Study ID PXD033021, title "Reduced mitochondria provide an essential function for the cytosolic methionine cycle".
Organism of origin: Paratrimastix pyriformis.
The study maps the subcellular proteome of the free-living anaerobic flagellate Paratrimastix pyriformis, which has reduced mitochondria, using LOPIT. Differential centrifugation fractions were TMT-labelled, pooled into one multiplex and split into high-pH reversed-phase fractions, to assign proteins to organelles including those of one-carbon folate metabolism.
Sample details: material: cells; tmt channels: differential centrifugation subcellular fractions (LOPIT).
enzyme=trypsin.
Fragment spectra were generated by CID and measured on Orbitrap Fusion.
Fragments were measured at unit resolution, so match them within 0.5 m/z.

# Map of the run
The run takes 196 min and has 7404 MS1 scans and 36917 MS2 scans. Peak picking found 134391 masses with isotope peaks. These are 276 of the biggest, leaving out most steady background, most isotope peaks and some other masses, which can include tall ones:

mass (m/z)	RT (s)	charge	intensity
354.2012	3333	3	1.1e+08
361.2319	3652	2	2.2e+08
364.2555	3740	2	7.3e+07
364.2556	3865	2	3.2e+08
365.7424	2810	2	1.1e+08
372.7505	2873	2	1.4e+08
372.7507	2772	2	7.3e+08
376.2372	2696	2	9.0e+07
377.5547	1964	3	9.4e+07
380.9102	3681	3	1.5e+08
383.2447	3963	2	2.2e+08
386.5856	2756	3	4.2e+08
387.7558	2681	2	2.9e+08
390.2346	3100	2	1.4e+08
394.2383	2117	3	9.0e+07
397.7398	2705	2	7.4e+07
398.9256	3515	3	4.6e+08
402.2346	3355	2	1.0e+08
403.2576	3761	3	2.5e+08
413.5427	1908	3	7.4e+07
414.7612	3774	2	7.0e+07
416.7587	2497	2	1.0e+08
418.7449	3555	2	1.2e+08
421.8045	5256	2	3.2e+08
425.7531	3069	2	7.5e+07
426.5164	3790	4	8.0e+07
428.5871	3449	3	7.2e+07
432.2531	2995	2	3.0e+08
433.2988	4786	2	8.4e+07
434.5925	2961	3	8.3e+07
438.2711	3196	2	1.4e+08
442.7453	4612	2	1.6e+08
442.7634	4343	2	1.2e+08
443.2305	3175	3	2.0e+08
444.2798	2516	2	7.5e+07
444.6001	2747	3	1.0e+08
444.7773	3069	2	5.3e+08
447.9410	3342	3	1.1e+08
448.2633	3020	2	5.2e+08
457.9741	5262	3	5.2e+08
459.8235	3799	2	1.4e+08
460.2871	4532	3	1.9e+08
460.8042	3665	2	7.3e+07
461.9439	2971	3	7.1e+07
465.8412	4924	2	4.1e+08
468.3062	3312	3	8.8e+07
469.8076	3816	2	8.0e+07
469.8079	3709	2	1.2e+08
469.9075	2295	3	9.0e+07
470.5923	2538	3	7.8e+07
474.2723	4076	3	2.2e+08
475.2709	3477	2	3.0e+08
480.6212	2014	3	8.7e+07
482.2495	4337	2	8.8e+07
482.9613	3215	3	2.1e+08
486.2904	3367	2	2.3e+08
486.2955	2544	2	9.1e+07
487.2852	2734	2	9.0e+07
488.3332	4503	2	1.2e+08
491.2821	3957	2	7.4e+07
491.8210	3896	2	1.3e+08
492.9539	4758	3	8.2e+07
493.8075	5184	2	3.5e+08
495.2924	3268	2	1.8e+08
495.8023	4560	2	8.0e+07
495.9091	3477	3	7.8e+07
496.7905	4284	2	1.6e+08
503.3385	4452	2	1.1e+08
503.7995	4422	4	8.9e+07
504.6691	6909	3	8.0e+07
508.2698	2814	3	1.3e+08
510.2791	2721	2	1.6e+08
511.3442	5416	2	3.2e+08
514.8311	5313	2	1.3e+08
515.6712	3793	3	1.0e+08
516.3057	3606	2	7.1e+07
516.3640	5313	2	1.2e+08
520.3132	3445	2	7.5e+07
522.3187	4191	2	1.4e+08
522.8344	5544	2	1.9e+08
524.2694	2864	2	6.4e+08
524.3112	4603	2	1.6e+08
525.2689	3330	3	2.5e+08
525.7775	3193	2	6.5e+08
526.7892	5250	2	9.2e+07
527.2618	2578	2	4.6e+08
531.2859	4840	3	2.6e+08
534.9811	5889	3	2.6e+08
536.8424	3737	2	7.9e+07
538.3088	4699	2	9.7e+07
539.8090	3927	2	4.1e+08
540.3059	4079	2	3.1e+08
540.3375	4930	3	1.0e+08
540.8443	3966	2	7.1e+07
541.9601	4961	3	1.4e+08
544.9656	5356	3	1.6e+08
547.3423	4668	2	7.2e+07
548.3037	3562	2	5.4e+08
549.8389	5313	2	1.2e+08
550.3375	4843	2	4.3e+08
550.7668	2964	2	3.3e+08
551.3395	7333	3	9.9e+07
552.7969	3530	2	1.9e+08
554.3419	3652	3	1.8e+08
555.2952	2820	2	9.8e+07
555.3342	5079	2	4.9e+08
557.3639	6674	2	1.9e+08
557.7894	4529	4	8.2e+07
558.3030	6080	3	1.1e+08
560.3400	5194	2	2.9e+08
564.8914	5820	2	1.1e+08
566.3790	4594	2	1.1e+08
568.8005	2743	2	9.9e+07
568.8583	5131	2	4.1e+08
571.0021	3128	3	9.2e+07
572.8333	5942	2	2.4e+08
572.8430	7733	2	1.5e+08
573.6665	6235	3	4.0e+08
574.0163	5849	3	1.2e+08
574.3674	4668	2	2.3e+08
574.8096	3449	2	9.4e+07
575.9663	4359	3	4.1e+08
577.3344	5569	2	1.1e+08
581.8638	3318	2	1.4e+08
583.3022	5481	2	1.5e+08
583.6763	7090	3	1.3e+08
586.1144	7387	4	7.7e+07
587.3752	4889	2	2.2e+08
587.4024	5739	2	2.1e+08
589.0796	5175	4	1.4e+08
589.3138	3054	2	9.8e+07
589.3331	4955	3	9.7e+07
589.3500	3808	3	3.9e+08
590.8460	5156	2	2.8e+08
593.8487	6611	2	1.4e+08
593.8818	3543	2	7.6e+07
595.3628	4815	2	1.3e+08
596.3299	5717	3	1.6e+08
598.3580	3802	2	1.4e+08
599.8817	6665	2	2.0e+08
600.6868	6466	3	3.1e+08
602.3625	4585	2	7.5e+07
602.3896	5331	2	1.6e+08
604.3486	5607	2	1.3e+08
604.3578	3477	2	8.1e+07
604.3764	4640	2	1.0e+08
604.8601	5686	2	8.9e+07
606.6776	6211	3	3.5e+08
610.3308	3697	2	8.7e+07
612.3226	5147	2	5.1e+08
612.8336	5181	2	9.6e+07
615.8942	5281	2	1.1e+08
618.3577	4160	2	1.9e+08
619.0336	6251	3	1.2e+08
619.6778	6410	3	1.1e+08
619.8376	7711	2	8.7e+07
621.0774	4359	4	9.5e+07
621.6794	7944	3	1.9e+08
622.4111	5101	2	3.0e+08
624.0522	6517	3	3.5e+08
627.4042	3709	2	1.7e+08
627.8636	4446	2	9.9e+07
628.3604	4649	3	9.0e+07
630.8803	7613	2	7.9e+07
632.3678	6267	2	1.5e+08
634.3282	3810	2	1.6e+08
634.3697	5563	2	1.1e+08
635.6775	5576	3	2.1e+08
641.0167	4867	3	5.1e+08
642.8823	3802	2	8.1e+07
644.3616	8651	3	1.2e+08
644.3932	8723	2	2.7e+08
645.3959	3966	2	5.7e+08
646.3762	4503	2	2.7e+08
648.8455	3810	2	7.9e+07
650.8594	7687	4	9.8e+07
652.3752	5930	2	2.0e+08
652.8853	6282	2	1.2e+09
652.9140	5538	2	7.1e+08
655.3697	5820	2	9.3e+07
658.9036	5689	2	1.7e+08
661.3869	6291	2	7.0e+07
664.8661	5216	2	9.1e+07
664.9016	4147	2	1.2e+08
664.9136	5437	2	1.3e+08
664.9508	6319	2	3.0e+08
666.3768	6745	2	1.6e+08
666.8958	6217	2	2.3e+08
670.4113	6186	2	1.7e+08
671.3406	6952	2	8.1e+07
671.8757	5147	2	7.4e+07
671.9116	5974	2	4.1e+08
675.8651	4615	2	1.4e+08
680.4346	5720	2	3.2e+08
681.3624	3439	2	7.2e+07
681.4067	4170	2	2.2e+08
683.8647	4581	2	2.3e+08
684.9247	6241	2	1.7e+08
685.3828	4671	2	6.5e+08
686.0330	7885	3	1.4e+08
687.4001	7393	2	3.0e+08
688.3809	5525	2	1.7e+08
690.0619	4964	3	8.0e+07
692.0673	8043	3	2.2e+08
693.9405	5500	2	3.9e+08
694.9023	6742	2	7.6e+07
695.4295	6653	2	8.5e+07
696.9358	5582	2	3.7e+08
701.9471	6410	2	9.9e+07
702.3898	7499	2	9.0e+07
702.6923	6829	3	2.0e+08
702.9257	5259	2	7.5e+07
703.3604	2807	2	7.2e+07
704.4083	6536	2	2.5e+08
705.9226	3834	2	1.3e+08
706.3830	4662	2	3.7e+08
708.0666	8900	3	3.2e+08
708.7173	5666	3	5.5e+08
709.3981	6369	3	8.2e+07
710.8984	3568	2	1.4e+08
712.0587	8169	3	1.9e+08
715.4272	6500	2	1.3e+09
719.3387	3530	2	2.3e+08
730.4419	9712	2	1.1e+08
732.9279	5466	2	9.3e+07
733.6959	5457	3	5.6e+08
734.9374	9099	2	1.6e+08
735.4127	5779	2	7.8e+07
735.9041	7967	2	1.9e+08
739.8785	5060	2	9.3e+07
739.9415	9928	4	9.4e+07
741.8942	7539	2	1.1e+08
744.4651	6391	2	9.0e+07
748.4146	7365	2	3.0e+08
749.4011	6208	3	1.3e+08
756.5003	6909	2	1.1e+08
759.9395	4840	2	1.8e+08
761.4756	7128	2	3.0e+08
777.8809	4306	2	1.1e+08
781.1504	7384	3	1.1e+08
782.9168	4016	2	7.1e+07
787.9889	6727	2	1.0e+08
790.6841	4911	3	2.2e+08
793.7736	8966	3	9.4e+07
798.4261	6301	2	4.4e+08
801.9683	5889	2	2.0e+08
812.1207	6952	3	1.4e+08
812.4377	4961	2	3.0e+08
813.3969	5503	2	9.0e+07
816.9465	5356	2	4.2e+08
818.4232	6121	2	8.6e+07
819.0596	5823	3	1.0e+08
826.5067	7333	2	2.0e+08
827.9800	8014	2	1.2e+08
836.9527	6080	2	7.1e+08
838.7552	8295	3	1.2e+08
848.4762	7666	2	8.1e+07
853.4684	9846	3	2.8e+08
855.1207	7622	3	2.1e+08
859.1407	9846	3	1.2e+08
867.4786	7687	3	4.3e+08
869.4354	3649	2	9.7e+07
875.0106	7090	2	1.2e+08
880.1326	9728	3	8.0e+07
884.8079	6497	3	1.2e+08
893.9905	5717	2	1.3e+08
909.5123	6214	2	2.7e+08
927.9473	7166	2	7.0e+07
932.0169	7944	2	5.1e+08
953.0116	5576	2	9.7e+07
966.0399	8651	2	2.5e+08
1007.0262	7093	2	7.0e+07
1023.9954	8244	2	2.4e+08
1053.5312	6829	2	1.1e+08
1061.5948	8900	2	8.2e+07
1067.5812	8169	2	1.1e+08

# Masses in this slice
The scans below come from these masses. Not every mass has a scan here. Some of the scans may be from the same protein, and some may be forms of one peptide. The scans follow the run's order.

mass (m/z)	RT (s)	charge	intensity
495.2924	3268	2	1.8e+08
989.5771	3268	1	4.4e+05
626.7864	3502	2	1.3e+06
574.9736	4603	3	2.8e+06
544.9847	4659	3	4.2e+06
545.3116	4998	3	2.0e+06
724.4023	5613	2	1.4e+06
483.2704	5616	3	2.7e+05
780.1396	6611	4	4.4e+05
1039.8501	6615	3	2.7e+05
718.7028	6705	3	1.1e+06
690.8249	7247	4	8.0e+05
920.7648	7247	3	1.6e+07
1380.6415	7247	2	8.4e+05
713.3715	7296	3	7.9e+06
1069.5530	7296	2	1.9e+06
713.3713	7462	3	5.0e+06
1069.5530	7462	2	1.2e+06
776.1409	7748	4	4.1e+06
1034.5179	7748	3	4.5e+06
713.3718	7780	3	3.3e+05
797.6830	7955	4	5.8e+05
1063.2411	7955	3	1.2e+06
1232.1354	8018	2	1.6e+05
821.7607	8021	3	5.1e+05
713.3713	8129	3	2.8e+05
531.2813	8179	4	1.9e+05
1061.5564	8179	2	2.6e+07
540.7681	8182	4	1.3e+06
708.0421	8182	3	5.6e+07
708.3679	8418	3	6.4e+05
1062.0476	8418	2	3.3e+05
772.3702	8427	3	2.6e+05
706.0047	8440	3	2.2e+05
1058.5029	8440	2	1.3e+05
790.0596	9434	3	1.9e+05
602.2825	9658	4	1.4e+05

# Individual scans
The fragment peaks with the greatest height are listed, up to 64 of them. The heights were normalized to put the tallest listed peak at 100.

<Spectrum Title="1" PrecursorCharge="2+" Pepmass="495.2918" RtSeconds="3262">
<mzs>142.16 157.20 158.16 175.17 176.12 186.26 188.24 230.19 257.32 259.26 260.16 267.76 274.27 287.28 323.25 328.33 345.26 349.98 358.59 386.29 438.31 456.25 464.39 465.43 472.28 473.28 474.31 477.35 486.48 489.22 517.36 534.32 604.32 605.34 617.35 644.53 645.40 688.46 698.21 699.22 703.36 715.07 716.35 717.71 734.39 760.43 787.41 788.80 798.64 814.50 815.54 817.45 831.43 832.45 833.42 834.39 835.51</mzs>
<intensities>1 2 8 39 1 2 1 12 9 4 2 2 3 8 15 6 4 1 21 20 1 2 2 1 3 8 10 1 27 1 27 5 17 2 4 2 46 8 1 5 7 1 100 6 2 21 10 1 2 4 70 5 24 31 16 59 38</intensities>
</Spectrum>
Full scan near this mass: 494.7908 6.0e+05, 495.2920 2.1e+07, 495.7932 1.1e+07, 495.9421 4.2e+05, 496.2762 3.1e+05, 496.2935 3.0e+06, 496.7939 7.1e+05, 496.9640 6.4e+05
Rank 1: (tmt)-GVMQAVR
Confidence in the match: confident
Protein: phosphopyruvate hydratase (PAPYR_1396, A0SNX4)
Matched peaks: 158.16: y1-NH3; 175.17: y1; 259.26: a1; 274.27: y2; 287.28: b1; 328.33: y3-NH3; 345.26: y3; 386.29: b2; 456.25: y4-NH3; 473.28: y4; 486.48: parent-H2O²⁺; 517.36: b3; 604.32: y5; 605.34: y5 M+1; 617.35: a4; 645.40: b4; 688.46: a5; 703.36: y6; 716.35: b5; 815.54: b6

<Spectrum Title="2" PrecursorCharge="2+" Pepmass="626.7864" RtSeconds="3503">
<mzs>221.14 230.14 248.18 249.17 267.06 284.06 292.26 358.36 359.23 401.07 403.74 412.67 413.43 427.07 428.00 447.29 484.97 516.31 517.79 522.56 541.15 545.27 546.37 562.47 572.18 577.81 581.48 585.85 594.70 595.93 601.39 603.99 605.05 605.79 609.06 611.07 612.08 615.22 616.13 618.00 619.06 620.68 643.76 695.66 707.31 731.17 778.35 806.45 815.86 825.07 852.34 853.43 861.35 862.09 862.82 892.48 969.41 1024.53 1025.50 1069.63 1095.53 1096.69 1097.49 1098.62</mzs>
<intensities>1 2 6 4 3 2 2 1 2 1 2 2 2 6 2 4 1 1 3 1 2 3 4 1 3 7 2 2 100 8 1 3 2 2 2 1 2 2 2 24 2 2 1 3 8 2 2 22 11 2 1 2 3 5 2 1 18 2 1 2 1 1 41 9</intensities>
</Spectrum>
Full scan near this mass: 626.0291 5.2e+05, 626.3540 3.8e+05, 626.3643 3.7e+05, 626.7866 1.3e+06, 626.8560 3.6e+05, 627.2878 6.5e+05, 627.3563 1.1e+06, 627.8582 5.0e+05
Rank 1: (tmt)-MGC(cam)EVYQH
Confidence in the match: confident
Protein: phosphopyruvate hydratase (PAPYR_1396, A0SNX4)
Matched peaks: 267.06: y2-NH3; 447.29: y3; 546.37: y4; 618.00: parent-H2O²⁺; 707.31: b4; 806.45: b5; 969.41: b6; 1097.49: b7; 1098.62: b7 M+1

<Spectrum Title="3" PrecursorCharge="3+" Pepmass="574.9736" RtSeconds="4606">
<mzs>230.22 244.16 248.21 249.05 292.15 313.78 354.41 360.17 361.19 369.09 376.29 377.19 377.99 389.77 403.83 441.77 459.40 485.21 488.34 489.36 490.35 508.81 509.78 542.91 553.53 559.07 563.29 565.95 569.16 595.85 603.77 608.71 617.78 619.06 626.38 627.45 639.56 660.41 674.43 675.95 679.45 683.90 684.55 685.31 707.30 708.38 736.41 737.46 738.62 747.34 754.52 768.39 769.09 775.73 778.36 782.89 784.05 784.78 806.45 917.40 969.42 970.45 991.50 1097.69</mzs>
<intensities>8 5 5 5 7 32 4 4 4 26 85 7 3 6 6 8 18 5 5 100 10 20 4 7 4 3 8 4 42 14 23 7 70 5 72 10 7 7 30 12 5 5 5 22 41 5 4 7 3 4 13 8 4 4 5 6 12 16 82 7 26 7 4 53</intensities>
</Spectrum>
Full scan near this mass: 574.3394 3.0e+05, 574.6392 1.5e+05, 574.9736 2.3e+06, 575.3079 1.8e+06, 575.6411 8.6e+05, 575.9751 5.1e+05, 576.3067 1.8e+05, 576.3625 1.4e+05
Relative to scan 2, this peptide measures about 470.34 Da heavier. The peaks in common include scan 2's b4, b5 and b6.
Rank 1: (tmt)-MGC(cam)EVYQHLK(tmt)
Confidence in the match: confident
Protein: phosphopyruvate hydratase (PAPYR_1396, A0SNX4)
Matched peaks: 313.78: y3²⁺; 376.29: y1; 377.19: y1 M+1; 403.83: b5²⁺; 459.40: y5²⁺; 485.21: b6²⁺; 489.36: y2; 490.35: y2 M+1; 508.81: y6²⁺; 569.16: parent-H2O³⁺; 617.78: b8²⁺; 626.38: y3; 627.45: y3 M+1; 674.43: b9²⁺; 707.30: b4; 708.38: b4 M+1; 737.46: y4-NH3; 738.62: y4-NH3 M+1; 754.52: y4; 806.45: b5; 969.42: b6; 970.45: b6 M+1

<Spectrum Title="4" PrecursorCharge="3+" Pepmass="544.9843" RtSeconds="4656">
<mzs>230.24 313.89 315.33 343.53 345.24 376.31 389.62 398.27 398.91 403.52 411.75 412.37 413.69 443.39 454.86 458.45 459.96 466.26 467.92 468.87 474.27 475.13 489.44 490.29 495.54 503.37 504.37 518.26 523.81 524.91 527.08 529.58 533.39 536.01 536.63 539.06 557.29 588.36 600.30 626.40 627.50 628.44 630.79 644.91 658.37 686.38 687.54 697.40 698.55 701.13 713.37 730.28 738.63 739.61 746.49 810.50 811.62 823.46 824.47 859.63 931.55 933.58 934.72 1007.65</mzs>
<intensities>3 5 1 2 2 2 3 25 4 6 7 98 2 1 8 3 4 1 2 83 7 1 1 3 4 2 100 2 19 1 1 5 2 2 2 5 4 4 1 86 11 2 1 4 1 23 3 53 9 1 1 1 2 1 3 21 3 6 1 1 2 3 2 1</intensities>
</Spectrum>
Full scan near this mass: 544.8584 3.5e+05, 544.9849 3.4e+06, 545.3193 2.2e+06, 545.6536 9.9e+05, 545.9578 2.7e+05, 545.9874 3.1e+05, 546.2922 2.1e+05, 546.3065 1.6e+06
Rank 1: (tmt)-NVNEHLAPALIGR
Confidence in the match: confident
Protein: phosphopyruvate hydratase (PAPYR_1396, A0SNX4)
Matched peaks: 313.89: y6²⁺; 412.37: b5²⁺; 458.45: y4; 468.87: b6²⁺; 474.27: y9²⁺; 504.37: b7²⁺; 557.29: b3; 588.36: b9²⁺; 626.40: y6; 627.50: y6 M+1; 644.91: b10²⁺; 686.38: b4; 687.54: b4 M+1; 697.40: y7; 698.55: y7 M+1; 810.50: y8; 811.62: y8 M+1; 823.46: b5; 824.47: b5 M+1

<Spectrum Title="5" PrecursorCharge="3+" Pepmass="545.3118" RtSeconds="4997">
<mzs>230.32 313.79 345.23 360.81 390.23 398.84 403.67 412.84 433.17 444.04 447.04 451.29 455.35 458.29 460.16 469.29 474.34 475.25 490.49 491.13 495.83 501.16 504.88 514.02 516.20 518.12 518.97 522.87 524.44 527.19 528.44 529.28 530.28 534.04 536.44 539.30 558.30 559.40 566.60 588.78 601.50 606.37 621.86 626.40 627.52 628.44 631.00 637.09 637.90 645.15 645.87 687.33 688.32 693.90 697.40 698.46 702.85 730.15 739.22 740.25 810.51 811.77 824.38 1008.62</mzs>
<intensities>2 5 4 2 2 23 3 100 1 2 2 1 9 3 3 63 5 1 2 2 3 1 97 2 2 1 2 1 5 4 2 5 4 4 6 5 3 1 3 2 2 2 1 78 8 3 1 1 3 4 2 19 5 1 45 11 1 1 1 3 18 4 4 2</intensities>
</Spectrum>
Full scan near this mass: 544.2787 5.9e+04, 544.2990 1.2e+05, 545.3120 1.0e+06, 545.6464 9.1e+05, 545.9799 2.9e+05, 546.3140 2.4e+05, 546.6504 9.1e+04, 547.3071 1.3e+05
Against scan 4, the neutral mass is about 0.98 Da heavier. Recurring here: that scan's b6²⁺, b9²⁺, y4, y6, y6²⁺, y7, y8 and y9²⁺.
Rank 1: (tmt)-NVN(deam)EHLAPALIGR
Confidence in the match: possible
Could also be: (tmt)-N(deam)VNEHLAPALIGR (unlikely)
Protein: phosphopyruvate hydratase (PAPYR_1396, A0SNX4)
Matched peaks for the first candidate: 313.79: y6²⁺; 345.23: y3; 412.84: b5²⁺; 458.29: y4; 469.29: b6²⁺; 474.34: y9²⁺; 495.83: b7-H2O²⁺; 504.88: b7²⁺; 529.28: y5; 558.30: b3; 559.40: b3 M+1; 588.78: b9²⁺; 626.40: y6; 627.52: y6 M+1; 687.33: b4; 688.32: b4 M+1; 697.40: y7; 698.46: y7 M+1; 810.51: y8; 824.38: b5; 1008.62: b7

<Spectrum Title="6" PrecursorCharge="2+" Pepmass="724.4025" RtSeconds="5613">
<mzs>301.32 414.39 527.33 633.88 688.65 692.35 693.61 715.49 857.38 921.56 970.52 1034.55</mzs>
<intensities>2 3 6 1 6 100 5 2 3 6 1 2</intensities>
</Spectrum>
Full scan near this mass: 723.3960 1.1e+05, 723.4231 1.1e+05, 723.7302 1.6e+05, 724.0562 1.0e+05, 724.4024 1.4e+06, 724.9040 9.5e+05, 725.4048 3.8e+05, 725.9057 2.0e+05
Rank 1: (tmt)-AILPISM(ox)AAC(cam)R
Confidence in the match: probable
Protein: phosphopyruvate hydratase (PAPYR_1396, A0SNX4)
Matched peaks: 301.32: b1; 414.39: b2; 527.33: b3; 715.49: parent-H2O²⁺; 921.56: y8; 1034.55: y9

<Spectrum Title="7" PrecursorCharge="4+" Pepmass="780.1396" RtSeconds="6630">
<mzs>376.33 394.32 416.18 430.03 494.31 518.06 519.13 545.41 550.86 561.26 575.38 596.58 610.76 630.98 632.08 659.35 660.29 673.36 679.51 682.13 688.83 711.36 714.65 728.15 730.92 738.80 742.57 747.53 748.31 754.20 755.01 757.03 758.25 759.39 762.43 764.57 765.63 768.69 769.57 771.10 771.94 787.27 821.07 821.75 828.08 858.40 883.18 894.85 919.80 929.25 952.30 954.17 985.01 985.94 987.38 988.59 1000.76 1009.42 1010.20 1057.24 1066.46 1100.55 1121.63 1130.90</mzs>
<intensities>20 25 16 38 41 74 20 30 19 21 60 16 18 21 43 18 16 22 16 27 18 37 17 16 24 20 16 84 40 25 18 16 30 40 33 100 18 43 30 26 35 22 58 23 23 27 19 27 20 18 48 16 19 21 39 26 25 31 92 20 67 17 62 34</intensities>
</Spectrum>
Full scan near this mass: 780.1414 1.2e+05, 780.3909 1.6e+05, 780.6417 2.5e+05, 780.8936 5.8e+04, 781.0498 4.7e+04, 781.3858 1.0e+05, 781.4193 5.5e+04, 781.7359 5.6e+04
Rank 1: (tmt)-SVENQAELDDFM(ox)C(cam)ALDGDEK(tmt)K(tmt)
Confidence in the match: confident
Protein: phosphopyruvate hydratase (PAPYR_1396, A0SNX4)
Matched peaks: 376.33: y1; 416.18: b2; 518.06: y5²⁺; 545.41: b3; 575.38: y6²⁺; 632.08: y7²⁺; 659.35: b4; 711.36: y14³⁺; 747.53: y9²⁺; 754.20: y15³⁺; 787.27: b5; 821.07: y10²⁺; 858.40: b6; 894.85: y11²⁺; 952.30: y12²⁺; 985.01: b15²⁺; 987.38: b7; 1009.42: y13²⁺; 1066.46: y14²⁺; 1100.55: b8; 1130.90: y15²⁺

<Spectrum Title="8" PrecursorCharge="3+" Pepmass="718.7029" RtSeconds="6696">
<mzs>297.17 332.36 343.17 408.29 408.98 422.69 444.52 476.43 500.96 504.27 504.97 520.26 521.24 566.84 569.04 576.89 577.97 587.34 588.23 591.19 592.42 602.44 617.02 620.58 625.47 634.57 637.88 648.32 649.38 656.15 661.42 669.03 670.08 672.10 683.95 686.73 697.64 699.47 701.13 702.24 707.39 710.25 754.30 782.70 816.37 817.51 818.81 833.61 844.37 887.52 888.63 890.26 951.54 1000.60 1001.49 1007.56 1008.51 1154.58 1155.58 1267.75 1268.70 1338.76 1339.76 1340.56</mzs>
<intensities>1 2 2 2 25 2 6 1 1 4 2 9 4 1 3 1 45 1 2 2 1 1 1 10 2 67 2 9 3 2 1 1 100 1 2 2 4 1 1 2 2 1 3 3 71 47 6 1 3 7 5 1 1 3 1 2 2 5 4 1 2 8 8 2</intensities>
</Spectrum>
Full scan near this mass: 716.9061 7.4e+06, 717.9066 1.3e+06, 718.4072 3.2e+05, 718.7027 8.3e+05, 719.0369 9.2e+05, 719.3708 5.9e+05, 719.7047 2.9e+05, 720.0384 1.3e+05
Rank 1: (tmt)-LPM(ox)QEYM(ox)IAPAGAPTFR
Confidence in the match: confident
Protein: phosphopyruvate hydratase (PAPYR_1396, A0SNX4)
Matched peaks: 408.98: y8²⁺; 444.52: y9²⁺; 504.27: b6²⁺; 520.26: y4; 521.24: y4 M+1; 577.97: b7²⁺; 591.19: y5; 625.47: b8-H2O²⁺; 634.57: b8²⁺; 648.32: y6; 649.38: y6 M+1; 670.08: b9²⁺; 816.37: y8; 817.51: y8 M+1; 844.37: b5; 887.52: y9; 888.63: y9 M+1; 1000.60: y10; 1001.49: y10 M+1; 1007.56: b6; 1154.58: b7; 1155.58: b7 M+1; 1338.76: b9; 1339.76: b9 M+1

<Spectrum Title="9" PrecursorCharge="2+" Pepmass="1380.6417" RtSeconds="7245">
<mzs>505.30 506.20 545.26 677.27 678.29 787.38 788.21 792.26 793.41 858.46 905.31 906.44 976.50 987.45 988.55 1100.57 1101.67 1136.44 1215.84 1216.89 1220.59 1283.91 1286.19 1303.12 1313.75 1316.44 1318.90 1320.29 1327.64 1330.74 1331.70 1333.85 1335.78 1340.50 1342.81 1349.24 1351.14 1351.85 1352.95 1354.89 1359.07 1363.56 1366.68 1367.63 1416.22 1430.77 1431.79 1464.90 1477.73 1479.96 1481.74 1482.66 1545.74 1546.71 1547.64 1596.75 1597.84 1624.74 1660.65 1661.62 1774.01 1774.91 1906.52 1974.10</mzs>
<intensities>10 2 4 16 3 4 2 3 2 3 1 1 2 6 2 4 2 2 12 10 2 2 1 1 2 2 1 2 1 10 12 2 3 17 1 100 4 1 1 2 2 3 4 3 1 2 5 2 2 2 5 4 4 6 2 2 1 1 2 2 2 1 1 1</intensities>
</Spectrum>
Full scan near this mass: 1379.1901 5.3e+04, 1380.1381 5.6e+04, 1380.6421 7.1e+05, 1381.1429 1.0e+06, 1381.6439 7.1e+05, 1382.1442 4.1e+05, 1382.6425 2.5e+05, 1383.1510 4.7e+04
Relative to scan 7, the neutral mass is about 357.26 Da lighter. Recurring here: scan 7's b3, b5, b6, b7 and b8.
Rank 1: (tmt)-SVENQAELDDFM(ox)C(cam)ALDGDEK(tmt)
Confidence in the match: confident
Protein: phosphopyruvate hydratase (PAPYR_1396, A0SNX4)
Matched peaks: 505.30: y2; 506.20: y2 M+1; 545.26: b3; 677.27: y4; 678.29: y4 M+1; 787.38: b5; 788.21: b5 M+1; 792.26: y5; 858.46: b6; 976.50: y7; 987.45: b7; 988.55: b7 M+1; 1100.57: b8; 1101.67: b8 M+1; 1136.44: y8; 1330.74: b10; 1430.77: y10; 1477.73: b11; 1545.74: y11; 1596.75: a12; 1624.74: b12

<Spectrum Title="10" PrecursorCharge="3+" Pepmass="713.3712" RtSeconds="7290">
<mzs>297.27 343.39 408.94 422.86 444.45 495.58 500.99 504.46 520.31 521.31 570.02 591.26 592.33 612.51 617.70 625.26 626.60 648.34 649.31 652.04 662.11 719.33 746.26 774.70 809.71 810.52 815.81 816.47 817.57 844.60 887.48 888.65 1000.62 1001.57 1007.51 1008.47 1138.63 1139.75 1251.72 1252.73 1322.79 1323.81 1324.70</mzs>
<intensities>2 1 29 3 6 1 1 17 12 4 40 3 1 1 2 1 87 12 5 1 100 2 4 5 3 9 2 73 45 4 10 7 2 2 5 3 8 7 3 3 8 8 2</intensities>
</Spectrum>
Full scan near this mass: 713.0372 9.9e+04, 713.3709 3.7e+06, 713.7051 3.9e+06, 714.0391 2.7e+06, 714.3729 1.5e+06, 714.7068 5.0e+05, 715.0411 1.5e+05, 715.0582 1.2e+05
Relative to scan 8, the neutral mass is about 16.00 Da lighter. Recurring here: that scan's y4, y5, y6, y8, y8²⁺, y9, y9²⁺ and y10. Moved by the same mass, divided by the ion's charge: scan 8's b7 to 1138.63, b7²⁺ to 570.02, b8²⁺ to 626.60, b9 to 1322.79, b9²⁺ to 662.11.
Rank 1: (tmt)-LPM(ox)QEYMIAPAGAPTFR
Confidence in the match: confident
Protein: phosphopyruvate hydratase (PAPYR_1396, A0SNX4)
Matched peaks: 408.94: y8²⁺; 422.86: b5²⁺; 444.45: y9²⁺; 504.46: b6²⁺; 520.31: y4; 521.31: y4 M+1; 570.02: b7²⁺; 591.26: y5; 592.33: y5 M+1; 626.60: b8²⁺; 648.34: y6; 649.31: y6 M+1; 662.11: b9²⁺; 719.33: y7; 774.70: b12²⁺; 816.47: y8; 817.57: y8 M+1; 844.60: b5; 887.48: y9; 888.65: y9 M+1; 1000.62: y10; 1007.51: b6; 1008.47: b6 M+1; 1138.63: b7; 1139.75: b7 M+1; 1251.72: b8; 1252.73: b8 M+1; 1322.79: b9; 1323.81: b9 M+1

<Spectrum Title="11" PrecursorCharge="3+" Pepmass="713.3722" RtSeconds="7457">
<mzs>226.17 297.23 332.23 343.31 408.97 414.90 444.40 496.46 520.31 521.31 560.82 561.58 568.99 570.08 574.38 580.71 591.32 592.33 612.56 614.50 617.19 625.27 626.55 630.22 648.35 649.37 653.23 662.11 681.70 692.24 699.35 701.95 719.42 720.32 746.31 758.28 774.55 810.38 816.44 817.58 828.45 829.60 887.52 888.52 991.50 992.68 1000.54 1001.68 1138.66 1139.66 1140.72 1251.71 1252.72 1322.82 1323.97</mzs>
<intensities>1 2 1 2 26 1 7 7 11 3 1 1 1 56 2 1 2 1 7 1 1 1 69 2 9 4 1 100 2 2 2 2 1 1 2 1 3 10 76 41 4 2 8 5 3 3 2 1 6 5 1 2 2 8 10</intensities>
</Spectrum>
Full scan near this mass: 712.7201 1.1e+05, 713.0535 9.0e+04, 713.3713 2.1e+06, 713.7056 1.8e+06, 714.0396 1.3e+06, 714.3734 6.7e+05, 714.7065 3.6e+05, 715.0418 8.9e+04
Same precursor as scan 10, but 3 min later. A modification may sit on another residue here, which would move the fragments between the two sites. The peaks in common include scan 10's y4, y5, y6, y8, y8²⁺, y9, y9²⁺ and y10.
Rank 1: (tmt)-LPMQEYM(ox)IAPAGAPTFR
Confidence in the match: confident
Protein: phosphopyruvate hydratase (PAPYR_1396, A0SNX4)
Matched peaks: 343.31: b1; 408.97: y8²⁺; 444.40: y9²⁺; 496.46: b6²⁺; 520.31: y4; 521.31: y4 M+1; 570.08: b7²⁺; 591.32: y5; 592.33: y5 M+1; 626.55: b8²⁺; 648.35: y6; 649.37: y6 M+1; 662.11: b9²⁺; 774.55: b12²⁺; 810.38: b13²⁺ or b5-H2O; 816.44: y8; 817.58: y8 M+1; 828.45: b5; 829.60: b5 M+1; 887.52: y9; 888.52: y9 M+1; 991.50: b6; 1000.54: y10; 1001.68: y10 M+1; 1138.66: b7; 1139.66: b7 M+1; 1322.82: b9

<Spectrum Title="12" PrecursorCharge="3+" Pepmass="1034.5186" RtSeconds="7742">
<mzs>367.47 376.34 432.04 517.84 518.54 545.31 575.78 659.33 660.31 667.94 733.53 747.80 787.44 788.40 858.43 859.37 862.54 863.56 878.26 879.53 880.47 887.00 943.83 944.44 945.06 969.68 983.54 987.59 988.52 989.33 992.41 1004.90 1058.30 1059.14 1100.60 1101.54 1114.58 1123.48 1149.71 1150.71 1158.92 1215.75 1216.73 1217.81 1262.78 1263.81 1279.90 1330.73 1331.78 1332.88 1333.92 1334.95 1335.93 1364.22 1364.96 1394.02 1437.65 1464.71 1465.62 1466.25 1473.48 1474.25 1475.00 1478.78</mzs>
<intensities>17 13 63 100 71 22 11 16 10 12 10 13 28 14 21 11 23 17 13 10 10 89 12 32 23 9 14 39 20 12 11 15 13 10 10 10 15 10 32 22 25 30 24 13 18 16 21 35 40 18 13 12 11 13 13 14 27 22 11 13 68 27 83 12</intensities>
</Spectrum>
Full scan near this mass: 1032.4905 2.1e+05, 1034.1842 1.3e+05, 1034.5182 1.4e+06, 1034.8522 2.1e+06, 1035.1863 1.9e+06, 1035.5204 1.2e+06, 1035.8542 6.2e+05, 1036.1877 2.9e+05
Relative to scan 7, the neutral mass is about 16.00 Da lighter. The peaks in common include scan 7's b3, b4, b5, b6, b7, b8, y1 and y5²⁺. Shifted by that mass, divided by the ion's charge: that scan's y12²⁺ to 944.44, y14²⁺ to 1058.30.
Rank 1: (tmt)-SVENQAELDDFMC(cam)ALDGDEK(tmt)K(tmt)
Confidence in the match: confident
Protein: phosphopyruvate hydratase (PAPYR_1396, A0SNX4)
Matched peaks: 367.47: y2²⁺; 376.34: y1; 432.04: y3²⁺; 517.84: y5²⁺; 545.31: b3; 659.33: b4; 733.53: y2; 787.44: b5; 788.40: b5 M+1; 858.43: b6; 859.37: b6 M+1; 862.54: y3; 944.44: y12²⁺; 987.59: b7; 988.52: b7 M+1; 1058.30: y14²⁺; 1100.60: b8; 1149.71: y6; 1150.71: y6 M+1; 1215.75: b9; 1216.73: b9 M+1; 1262.78: y7; 1263.81: y7 M+1; 1330.73: b10

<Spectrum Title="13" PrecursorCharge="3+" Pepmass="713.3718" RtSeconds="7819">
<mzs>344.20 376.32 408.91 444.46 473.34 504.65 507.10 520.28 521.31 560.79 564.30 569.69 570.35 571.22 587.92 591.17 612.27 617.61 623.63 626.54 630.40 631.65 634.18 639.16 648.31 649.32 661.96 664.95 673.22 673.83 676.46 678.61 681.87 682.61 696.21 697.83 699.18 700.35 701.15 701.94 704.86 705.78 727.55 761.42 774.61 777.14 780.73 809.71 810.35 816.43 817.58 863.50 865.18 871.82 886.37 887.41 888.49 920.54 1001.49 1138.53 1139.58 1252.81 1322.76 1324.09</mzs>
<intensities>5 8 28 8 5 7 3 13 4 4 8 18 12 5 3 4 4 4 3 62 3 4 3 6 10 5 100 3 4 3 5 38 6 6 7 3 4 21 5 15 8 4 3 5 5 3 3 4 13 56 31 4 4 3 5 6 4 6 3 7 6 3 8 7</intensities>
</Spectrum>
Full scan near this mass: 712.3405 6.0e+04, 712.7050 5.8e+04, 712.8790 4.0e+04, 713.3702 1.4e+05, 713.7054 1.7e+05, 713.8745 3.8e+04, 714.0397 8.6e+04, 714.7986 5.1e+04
Same precursor as scan 11, but 6 min later. The peaks in common include that scan's b9, b9²⁺, y4, y6, y8, y8²⁺, y9 and y9²⁺.
Rank 1: (tmt)-LPMQEYM(ox)IAPAGAPTFR
Confidence in the match: probable
Could also be: (tmt)-LPM(ox)QEYMIAPAGAPTFR (unlikely)
Protein: phosphopyruvate hydratase (PAPYR_1396, A0SNX4)
Matched peaks for the first candidate: 408.91: y8²⁺; 444.46: y9²⁺; 520.28: y4; 521.31: y4 M+1; 569.69: b7²⁺; 626.54: b8²⁺; 630.40: y6-H2O; 648.31: y6; 649.32: y6 M+1; 661.96: b9²⁺; 810.35: b5-H2O or b13²⁺; 816.43: y8; 817.58: y8 M+1; 887.41: y9; 888.49: y9 M+1; 1138.53: b7; 1139.58: b7 M+1; 1322.76: b9

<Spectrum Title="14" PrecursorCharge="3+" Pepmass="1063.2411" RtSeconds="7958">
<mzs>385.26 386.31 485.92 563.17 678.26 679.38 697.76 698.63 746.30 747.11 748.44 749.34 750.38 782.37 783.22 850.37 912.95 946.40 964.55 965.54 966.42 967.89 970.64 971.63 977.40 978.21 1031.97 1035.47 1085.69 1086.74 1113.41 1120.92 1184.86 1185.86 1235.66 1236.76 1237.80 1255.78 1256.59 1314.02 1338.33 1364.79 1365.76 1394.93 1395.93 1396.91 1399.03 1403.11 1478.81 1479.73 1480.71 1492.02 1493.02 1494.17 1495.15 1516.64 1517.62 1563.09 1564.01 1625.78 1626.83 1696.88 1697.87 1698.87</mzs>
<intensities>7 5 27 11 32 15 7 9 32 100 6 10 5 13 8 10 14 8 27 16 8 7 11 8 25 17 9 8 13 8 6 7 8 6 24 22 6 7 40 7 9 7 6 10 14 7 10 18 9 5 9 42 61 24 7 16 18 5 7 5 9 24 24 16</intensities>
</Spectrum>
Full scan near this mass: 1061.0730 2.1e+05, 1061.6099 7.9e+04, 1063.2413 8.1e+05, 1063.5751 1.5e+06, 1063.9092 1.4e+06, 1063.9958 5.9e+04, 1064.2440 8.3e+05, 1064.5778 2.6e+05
Rank 1: (tmt)-YGIDATNVGDEGGFAPPIVDVK(tmt)EPLR
Confidence in the match: confident
Protein: phosphopyruvate hydratase (PAPYR_1396, A0SNX4)
Matched peaks: 385.26: y3; 485.92: y6²⁺; 678.26: b4; 679.38: b4 M+1; 746.30: y11²⁺; 749.34: b5; 750.38: b5 M+1; 850.37: b6; 912.95: y15²⁺; 964.55: b7; 965.54: b7 M+1; 970.64: y6; 971.63: y6 M+1; 977.40: y16²⁺; 1085.69: y7; 1086.74: y7 M+1; 1184.86: y8; 1185.86: y8 M+1; 1235.66: b10; 1236.76: b10 M+1; 1255.78: y22²⁺; 1364.79: b11; 1365.76: b11 M+1; 1394.93: y10; 1478.81: b13; 1479.73: b13 M+1; 1492.02: y11; 1563.09: y12; 1625.78: b14; 1696.88: b15; 1697.87: b15 M+1

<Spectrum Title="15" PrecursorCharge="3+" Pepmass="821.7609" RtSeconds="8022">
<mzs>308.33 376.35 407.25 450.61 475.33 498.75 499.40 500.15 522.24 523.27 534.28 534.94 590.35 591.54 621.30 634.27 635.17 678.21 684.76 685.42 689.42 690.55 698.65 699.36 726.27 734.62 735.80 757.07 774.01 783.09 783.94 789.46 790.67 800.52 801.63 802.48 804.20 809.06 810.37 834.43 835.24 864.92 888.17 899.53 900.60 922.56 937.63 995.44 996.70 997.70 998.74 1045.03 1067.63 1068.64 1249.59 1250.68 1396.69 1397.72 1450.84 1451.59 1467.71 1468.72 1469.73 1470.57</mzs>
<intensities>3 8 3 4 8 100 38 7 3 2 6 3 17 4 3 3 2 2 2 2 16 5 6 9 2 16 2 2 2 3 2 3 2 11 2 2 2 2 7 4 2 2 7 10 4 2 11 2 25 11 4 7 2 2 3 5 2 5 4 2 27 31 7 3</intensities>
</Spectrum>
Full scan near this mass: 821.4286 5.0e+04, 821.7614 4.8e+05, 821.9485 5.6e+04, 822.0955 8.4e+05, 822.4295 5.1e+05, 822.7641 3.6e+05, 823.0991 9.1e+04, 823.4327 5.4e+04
Rank 1: YGIDATNVGDEGGFAPPIVDVK(tmt)
Confidence in the match: confident
Protein: phosphopyruvate hydratase (PAPYR_1396, A0SNX4)
Matched peaks: 376.35: y1; 475.33: y2; 498.75: y7²⁺; 534.28: y8²⁺; 590.35: y3; 591.54: y3 M+1; 621.30: b6; 689.42: y4; 690.55: y4 M+1; 734.62: b15²⁺; 834.43: b8; 835.24: b8 M+1; 899.53: y6; 900.60: y6 M+1; 937.63: b19²⁺; 996.70: y7; 997.70: y7 M+1; 1067.63: y8; 1249.59: b13; 1396.69: b14; 1467.71: b15

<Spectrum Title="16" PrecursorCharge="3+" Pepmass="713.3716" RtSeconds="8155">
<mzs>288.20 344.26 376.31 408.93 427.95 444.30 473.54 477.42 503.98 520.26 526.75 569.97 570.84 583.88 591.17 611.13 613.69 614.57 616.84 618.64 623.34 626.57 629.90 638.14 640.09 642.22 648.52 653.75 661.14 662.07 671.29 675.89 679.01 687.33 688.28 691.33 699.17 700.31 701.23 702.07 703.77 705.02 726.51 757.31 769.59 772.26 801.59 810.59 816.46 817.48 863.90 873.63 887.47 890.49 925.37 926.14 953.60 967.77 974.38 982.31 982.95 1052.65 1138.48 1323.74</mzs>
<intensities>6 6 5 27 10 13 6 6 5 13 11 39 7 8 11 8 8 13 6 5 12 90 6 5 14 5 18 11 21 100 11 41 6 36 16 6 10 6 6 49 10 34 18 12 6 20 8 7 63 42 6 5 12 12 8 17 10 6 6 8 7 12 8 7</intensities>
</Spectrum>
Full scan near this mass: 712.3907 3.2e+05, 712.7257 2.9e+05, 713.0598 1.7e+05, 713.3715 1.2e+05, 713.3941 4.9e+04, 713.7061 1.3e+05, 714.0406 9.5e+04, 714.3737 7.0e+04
Same precursor as scan 13, but 6 min later. The peaks in common include that scan's b8²⁺, b9²⁺, y4, y6, y8, y8²⁺, y9 and y9²⁺.
Rank 1: (tmt)-LPMQEYM(ox)IAPAGAPTFR
Confidence in the match: possible
Could also be: (tmt)-LPM(ox)QEYMIAPAGAPTFR (unlikely)
Protein: phosphopyruvate hydratase (PAPYR_1396, A0SNX4)
Matched peaks for the first candidate: 408.93: y8²⁺; 444.30: y9²⁺; 520.26: y4; 569.97: b7²⁺; 591.17: y5; 626.57: b8²⁺; 648.52: y6; 662.07: b9²⁺; 699.17: b4; 816.46: y8; 817.48: y8 M+1; 887.47: y9; 1138.48: b7

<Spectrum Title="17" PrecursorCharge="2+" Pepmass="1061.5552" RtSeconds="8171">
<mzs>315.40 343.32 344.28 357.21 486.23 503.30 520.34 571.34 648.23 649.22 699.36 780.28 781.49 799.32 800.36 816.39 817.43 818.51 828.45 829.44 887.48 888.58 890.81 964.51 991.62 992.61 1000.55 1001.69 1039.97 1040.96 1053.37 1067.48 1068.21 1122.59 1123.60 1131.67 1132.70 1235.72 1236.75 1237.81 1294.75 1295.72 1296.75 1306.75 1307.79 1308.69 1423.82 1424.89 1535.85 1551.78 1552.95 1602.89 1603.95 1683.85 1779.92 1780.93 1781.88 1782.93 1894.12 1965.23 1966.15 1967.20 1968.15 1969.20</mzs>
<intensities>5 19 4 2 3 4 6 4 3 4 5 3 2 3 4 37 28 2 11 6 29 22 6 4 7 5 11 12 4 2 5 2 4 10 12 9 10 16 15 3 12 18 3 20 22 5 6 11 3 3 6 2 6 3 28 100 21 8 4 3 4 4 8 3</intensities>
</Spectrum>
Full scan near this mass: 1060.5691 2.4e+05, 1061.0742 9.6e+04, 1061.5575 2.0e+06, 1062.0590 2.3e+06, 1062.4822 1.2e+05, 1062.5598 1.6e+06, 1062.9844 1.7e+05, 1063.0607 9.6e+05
Relative to scan 10, the neutral mass is about 16.00 Da lighter. The peaks in common include that scan's y4, y8, y9 and y10. Moved by the same mass: that scan's b5 to 828.45, b6 to 991.62, b7 to 1122.59, b8 to 1235.72, b9 to 1306.75.
Rank 1: (tmt)-LPMQEYMIAPAGAPTFR
Confidence in the match: confident
Protein: phosphopyruvate hydratase (PAPYR_1396, A0SNX4)
Matched peaks: 315.40: a1; 343.32: b1; 503.30: y4-NH3; 520.34: y4; 571.34: b3; 699.36: b4; 816.39: y8; 828.45: b5; 829.44: b5 M+1; 887.48: y9; 991.62: b6; 992.61: b6 M+1; 1000.55: y10; 1122.59: b7; 1131.67: y11; 1235.72: b8; 1236.75: b8 M+1; 1294.75: y12; 1306.75: b9; 1423.82: y13; 1551.78: y14; 1602.89: b13; 1779.92: y16

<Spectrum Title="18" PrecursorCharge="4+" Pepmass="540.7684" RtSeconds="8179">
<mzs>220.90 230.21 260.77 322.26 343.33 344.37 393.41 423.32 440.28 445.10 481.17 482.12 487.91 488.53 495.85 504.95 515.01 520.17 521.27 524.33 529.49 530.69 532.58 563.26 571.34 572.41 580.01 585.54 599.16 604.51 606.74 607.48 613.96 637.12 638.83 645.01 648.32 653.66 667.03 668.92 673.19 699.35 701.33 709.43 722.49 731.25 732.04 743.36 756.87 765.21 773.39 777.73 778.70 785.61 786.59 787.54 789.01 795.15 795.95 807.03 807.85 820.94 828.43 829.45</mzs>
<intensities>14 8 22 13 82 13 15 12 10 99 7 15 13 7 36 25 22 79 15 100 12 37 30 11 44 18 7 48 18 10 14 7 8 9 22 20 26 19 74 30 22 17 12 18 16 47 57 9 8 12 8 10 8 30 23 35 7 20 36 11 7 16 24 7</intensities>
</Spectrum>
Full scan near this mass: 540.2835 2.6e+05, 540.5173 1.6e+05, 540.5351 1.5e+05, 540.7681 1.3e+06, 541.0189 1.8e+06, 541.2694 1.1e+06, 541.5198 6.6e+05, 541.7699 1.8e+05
Rank 1: none found

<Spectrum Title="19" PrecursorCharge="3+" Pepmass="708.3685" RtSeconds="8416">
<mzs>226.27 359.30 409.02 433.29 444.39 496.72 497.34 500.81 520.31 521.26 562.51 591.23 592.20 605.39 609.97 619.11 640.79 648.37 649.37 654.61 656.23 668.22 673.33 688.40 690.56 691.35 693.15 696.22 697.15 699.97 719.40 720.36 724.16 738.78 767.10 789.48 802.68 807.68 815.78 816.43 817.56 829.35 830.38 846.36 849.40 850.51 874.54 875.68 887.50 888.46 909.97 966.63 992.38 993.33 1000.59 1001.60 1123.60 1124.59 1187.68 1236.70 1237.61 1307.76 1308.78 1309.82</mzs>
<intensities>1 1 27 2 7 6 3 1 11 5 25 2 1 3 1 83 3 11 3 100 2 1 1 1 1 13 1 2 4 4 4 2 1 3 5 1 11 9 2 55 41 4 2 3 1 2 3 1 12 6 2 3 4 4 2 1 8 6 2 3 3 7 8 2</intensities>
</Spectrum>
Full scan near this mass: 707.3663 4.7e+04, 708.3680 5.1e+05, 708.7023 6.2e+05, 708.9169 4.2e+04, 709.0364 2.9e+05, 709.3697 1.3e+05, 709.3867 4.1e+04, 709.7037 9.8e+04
Against scan 17, this peptide measures about 0.99 Da heavier. The peaks in common include scan 17's y4, y8, y9 and y10.
Rank 1: (tmt)-LPMQ(deam)EYMIAPAGAPTFR
Confidence in the match: probable
Protein: phosphopyruvate hydratase (PAPYR_1396, A0SNX4)
Matched peaks: 409.02: y8²⁺; 444.39: y9²⁺; 520.31: y4; 521.26: y4 M+1; 562.51: b7²⁺; 619.11: b8²⁺; 648.37: y6; 649.37: y6 M+1; 654.61: b9²⁺; 719.40: y7; 720.36: y7 M+1; 767.10: b12²⁺; 802.68: b13²⁺; 816.43: y8; 829.35: b5; 830.38: b5 M+1; 887.50: y9; 888.46: y9 M+1; 992.38: b6; 1000.59: y10; 1001.60: y10 M+1; 1123.60: b7; 1124.59: b7 M+1; 1236.70: b8; 1307.76: b9

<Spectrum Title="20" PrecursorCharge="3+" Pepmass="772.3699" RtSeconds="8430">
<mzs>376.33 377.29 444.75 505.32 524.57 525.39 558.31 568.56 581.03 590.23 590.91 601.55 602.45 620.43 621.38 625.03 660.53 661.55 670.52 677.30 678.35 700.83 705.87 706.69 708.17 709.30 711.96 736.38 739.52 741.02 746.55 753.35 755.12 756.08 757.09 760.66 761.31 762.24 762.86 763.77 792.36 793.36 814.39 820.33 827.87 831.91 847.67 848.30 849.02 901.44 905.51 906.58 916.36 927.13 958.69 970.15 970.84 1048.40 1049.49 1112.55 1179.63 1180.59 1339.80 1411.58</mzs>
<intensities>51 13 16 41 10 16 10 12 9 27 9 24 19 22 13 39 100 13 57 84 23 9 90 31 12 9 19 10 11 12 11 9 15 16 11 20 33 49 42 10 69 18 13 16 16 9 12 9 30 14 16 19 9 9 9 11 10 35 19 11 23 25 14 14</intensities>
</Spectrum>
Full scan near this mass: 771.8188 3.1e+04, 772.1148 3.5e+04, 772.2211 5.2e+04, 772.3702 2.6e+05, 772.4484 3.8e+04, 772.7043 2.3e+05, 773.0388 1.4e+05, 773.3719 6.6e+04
Relative to scan 9, the neutral mass is about 445.18 Da lighter. Recurring here: that scan's y2, y4 and y5. Moved by the same mass: that scan's b12 to 1179.63 (b8 here).
Rank 1: (tmt)-QAELDDFMC(cam)ALDGDEK(tmt)
Confidence in the match: confident
Protein: phosphopyruvate hydratase (PAPYR_1396, A0SNX4)
Matched peaks: 376.33: y1; 377.29: y1 M+1; 505.32: y2; 558.31: b3; 590.23: b8²⁺; 620.43: y3; 670.52: b9²⁺; 677.30: y4; 678.35: y4 M+1; 705.87: b10²⁺; 708.17: y10²⁺; 753.35: b11-H2O²⁺; 762.24: b11²⁺; 792.36: y5; 793.36: y5 M+1; 820.33: b12²⁺; 848.30: b13²⁺; 901.44: b6; 905.51: y6; 1048.40: b7; 1049.49: b7 M+1; 1179.63: b8

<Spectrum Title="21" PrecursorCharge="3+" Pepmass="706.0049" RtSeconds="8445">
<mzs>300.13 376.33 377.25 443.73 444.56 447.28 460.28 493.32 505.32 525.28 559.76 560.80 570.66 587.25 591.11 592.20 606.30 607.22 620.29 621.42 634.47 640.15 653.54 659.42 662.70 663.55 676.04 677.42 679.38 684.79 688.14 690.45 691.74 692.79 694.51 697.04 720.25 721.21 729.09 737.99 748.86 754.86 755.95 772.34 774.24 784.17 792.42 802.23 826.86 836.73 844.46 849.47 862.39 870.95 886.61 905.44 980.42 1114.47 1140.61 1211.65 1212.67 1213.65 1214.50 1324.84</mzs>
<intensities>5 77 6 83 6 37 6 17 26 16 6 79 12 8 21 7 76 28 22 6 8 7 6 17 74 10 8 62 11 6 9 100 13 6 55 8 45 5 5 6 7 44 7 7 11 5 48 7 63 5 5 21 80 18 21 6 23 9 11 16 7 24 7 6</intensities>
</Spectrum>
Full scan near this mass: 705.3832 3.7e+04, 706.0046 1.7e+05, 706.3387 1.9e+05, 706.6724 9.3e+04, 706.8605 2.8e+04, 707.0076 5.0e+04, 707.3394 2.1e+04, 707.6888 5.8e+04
Relative to scan 20, the neutral mass is about 199.09 Da lighter. Shared peaks include scan 20's y1, y2, y3, y4, y5 and y6. Moved by the same mass, divided by the ion's charge: that scan's b7 to 849.47 (b5 here), b8 to 980.42 (b6 here), b9²⁺ to 570.66 (b7²⁺ here), b10²⁺ to 606.30 (b8²⁺ here), b11²⁺ to 662.70 (b9²⁺ here).
Rank 1: (tmt)-ELDDFMC(cam)ALDGDEK(tmt)
Confidence in the match: confident
Protein: phosphopyruvate hydratase (PAPYR_1396, A0SNX4)
Matched peaks: 376.33: y1; 377.25: y1 M+1; 505.32: y2; 559.76: y8-H2O²⁺; 570.66: b7²⁺; 587.25: b3; 606.30: b8²⁺; 620.29: y3; 621.42: y3 M+1; 634.47: y9²⁺; 659.42: y4-H2O; 662.70: b9²⁺; 677.42: y4; 720.25: b10²⁺; 748.86: b11²⁺; 792.42: y5; 849.47: b5; 905.44: y6; 980.42: b6; 1140.61: b7; 1211.65: b8; 1212.67: b8 M+1

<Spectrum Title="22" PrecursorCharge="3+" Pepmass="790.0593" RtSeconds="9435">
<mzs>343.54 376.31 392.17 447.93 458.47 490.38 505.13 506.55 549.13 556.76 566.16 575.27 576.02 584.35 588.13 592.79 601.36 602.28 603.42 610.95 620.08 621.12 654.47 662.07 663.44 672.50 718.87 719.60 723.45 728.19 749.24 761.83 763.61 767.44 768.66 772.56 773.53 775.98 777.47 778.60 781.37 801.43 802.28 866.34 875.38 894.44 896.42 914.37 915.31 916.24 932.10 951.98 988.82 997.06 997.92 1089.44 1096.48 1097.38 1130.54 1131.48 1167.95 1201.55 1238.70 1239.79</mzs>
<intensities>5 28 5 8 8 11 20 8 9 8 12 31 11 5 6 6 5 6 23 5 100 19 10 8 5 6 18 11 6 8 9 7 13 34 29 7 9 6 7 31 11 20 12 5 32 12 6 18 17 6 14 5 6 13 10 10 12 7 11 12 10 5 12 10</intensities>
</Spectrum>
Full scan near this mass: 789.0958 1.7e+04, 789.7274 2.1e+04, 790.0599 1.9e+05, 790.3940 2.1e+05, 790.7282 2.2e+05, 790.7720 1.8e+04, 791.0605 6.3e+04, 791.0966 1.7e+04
Rank 1: (tmt)-IFIC(cam)MDSAASEFFDEK(tmt)
Confidence in the match: confident
Protein: phosphopyruvate hydratase (PAPYR_1396, A0SNX4)
Matched peaks: 376.31: y1; 490.38: b2; 505.13: y2; 575.27: a3 or b8-H2O²⁺; 584.35: b8²⁺; 601.36: y8²⁺; 602.28: y3-H2O; 603.42: b3; 610.95: b9-H2O²⁺; 620.08: b9²⁺ or y3; 654.47: b10-H2O²⁺; 663.44: b10²⁺; 718.87: b11-H2O²⁺; 728.19: b11²⁺; 763.61: b4; 767.44: y4; 801.43: b12²⁺; 875.38: b13²⁺; 894.44: b5; 896.42: y5-H2O; 914.37: y5; 997.06: b15²⁺; 1096.48: b7; 1097.38: b7 M+1; 1130.54: y7; 1201.55: y8; 1238.70: b9; 1239.79: b9 M+1

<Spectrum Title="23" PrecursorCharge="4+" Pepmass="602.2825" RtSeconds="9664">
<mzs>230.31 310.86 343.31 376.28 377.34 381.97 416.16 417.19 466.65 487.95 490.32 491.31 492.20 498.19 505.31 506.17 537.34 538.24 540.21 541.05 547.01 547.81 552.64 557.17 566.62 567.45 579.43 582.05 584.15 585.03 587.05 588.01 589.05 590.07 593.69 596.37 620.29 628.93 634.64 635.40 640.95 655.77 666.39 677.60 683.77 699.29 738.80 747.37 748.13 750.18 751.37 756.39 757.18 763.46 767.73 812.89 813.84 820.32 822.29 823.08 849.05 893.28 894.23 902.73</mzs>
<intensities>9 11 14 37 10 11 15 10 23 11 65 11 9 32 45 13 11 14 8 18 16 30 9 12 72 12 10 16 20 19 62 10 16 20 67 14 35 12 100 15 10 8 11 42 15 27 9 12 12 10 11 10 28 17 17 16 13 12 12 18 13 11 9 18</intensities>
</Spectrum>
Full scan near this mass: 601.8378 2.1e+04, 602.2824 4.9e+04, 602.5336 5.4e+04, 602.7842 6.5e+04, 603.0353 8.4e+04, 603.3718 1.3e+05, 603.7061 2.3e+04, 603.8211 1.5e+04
Against scan 22, this peptide measures about 37.94 Da heavier. Shared peaks include that scan's b2, b4, y1 and y2. Moved by the same mass, divided by the ion's charge: that scan's b12²⁺ to 820.32.
Rank 1: (tmt)-IFIC(cam)MDSAASEFFDEK(tmt) + a calcium ion in place of two protons (+37.947 Da) (site open)
Confidence in the match: probable
Protein: phosphopyruvate hydratase (PAPYR_1396, A0SNX4)
Matched peaks: 310.86: y3²⁺; 343.31: b1; 376.28: y1; 377.34: y1 M+1; 490.32: b2; 491.31: b2 M+1; 505.31: y2; 506.17: y2 M+1; 620.29: y3 or y8²⁺; 655.77: y9²⁺; 699.29: y10²⁺; 763.46: b4; 820.32: b12²⁺; 822.29: y12²⁺

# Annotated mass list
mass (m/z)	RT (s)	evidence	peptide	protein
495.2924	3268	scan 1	(tmt)-GVMQAVR	phosphopyruvate hydratase (A0SNX4)
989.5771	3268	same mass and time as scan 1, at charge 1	(tmt)-GVMQAVR	phosphopyruvate hydratase (A0SNX4)
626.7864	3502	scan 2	(tmt)-MGC(cam)EVYQH	phosphopyruvate hydratase (A0SNX4)
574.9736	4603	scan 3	(tmt)-MGC(cam)EVYQHLK(tmt)	phosphopyruvate hydratase (A0SNX4)
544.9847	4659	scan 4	(tmt)-NVNEHLAPALIGR	phosphopyruvate hydratase (A0SNX4)
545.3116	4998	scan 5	(tmt)-NVN(deam)EHLAPALIGR (site uncertain)	phosphopyruvate hydratase (A0SNX4)
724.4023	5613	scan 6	(tmt)-AILPISM(ox)AAC(cam)R	phosphopyruvate hydratase (A0SNX4)
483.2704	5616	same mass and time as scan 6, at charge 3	(tmt)-AILPISM(ox)AAC(cam)R	phosphopyruvate hydratase (A0SNX4)
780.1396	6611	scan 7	(tmt)-SVENQAELDDFM(ox)C(cam)ALDGDEK(tmt)K(tmt)	phosphopyruvate hydratase (A0SNX4)
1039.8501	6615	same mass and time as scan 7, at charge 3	(tmt)-SVENQAELDDFM(ox)C(cam)ALDGDEK(tmt)K(tmt)	phosphopyruvate hydratase (A0SNX4)
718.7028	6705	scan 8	(tmt)-LPM(ox)QEYM(ox)IAPAGAPTFR	phosphopyruvate hydratase (A0SNX4)
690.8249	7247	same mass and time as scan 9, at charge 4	(tmt)-SVENQAELDDFM(ox)C(cam)ALDGDEK(tmt)	phosphopyruvate hydratase (A0SNX4)
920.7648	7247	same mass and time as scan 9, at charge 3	(tmt)-SVENQAELDDFM(ox)C(cam)ALDGDEK(tmt)	phosphopyruvate hydratase (A0SNX4)
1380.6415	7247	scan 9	(tmt)-SVENQAELDDFM(ox)C(cam)ALDGDEK(tmt)	phosphopyruvate hydratase (A0SNX4)
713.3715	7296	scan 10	(tmt)-LPM(ox)QEYMIAPAGAPTFR	phosphopyruvate hydratase (A0SNX4)
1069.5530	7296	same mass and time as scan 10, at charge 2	(tmt)-LPM(ox)QEYMIAPAGAPTFR	phosphopyruvate hydratase (A0SNX4)
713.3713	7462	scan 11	(tmt)-LPMQEYM(ox)IAPAGAPTFR	phosphopyruvate hydratase (A0SNX4)
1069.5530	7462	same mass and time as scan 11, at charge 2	(tmt)-LPMQEYM(ox)IAPAGAPTFR	phosphopyruvate hydratase (A0SNX4)
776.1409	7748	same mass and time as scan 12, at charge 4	(tmt)-SVENQAELDDFMC(cam)ALDGDEK(tmt)K(tmt)	phosphopyruvate hydratase (A0SNX4)
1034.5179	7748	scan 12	(tmt)-SVENQAELDDFMC(cam)ALDGDEK(tmt)K(tmt)	phosphopyruvate hydratase (A0SNX4)
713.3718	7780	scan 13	(tmt)-LPMQEYM(ox)IAPAGAPTFR (site uncertain)	phosphopyruvate hydratase (A0SNX4)
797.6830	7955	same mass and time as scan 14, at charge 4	(tmt)-YGIDATNVGDEGGFAPPIVDVK(tmt)EPLR	phosphopyruvate hydratase (A0SNX4)
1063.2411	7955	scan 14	(tmt)-YGIDATNVGDEGGFAPPIVDVK(tmt)EPLR	phosphopyruvate hydratase (A0SNX4)
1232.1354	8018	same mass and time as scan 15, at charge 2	YGIDATNVGDEGGFAPPIVDVK(tmt)	phosphopyruvate hydratase (A0SNX4)
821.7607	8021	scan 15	YGIDATNVGDEGGFAPPIVDVK(tmt)	phosphopyruvate hydratase (A0SNX4)
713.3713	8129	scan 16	(tmt)-LPMQEYM(ox)IAPAGAPTFR (site uncertain)	phosphopyruvate hydratase (A0SNX4)
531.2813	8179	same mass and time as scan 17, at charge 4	(tmt)-LPMQEYMIAPAGAPTFR	phosphopyruvate hydratase (A0SNX4)
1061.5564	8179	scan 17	(tmt)-LPMQEYMIAPAGAPTFR	phosphopyruvate hydratase (A0SNX4)
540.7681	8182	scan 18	unassigned	-
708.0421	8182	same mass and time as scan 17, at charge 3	(tmt)-LPMQEYMIAPAGAPTFR	phosphopyruvate hydratase (A0SNX4)
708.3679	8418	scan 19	(tmt)-LPMQ(deam)EYMIAPAGAPTFR	phosphopyruvate hydratase (A0SNX4)
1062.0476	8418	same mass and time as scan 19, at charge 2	(tmt)-LPMQ(deam)EYMIAPAGAPTFR	phosphopyruvate hydratase (A0SNX4)
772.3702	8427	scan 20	(tmt)-QAELDDFMC(cam)ALDGDEK(tmt)	phosphopyruvate hydratase (A0SNX4)
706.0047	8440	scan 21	(tmt)-ELDDFMC(cam)ALDGDEK(tmt)	phosphopyruvate hydratase (A0SNX4)
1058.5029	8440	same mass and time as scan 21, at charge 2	(tmt)-ELDDFMC(cam)ALDGDEK(tmt)	phosphopyruvate hydratase (A0SNX4)
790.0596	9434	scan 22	(tmt)-IFIC(cam)MDSAASEFFDEK(tmt)	phosphopyruvate hydratase (A0SNX4)
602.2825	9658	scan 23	(tmt)-IFIC(cam)MDSAASEFFDEK(tmt), carrying a calcium ion in place of two protons (+37.947 Da) at an undetermined site	phosphopyruvate hydratase (A0SNX4)

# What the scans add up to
- Scans 1, 2, 3, 4, 5, 6, 7, 8, 9, 10, 11, 12, 13, 14, 15, 16, 17, 19, 20, 21, 22 and 23: 13 peptides of phosphopyruvate hydratase (PAPYR_1396, A0SNX4). These scans cover residues 62-102, 109-119, 162-178, 183-192, 199-224 and 239-254 of its 440 residues.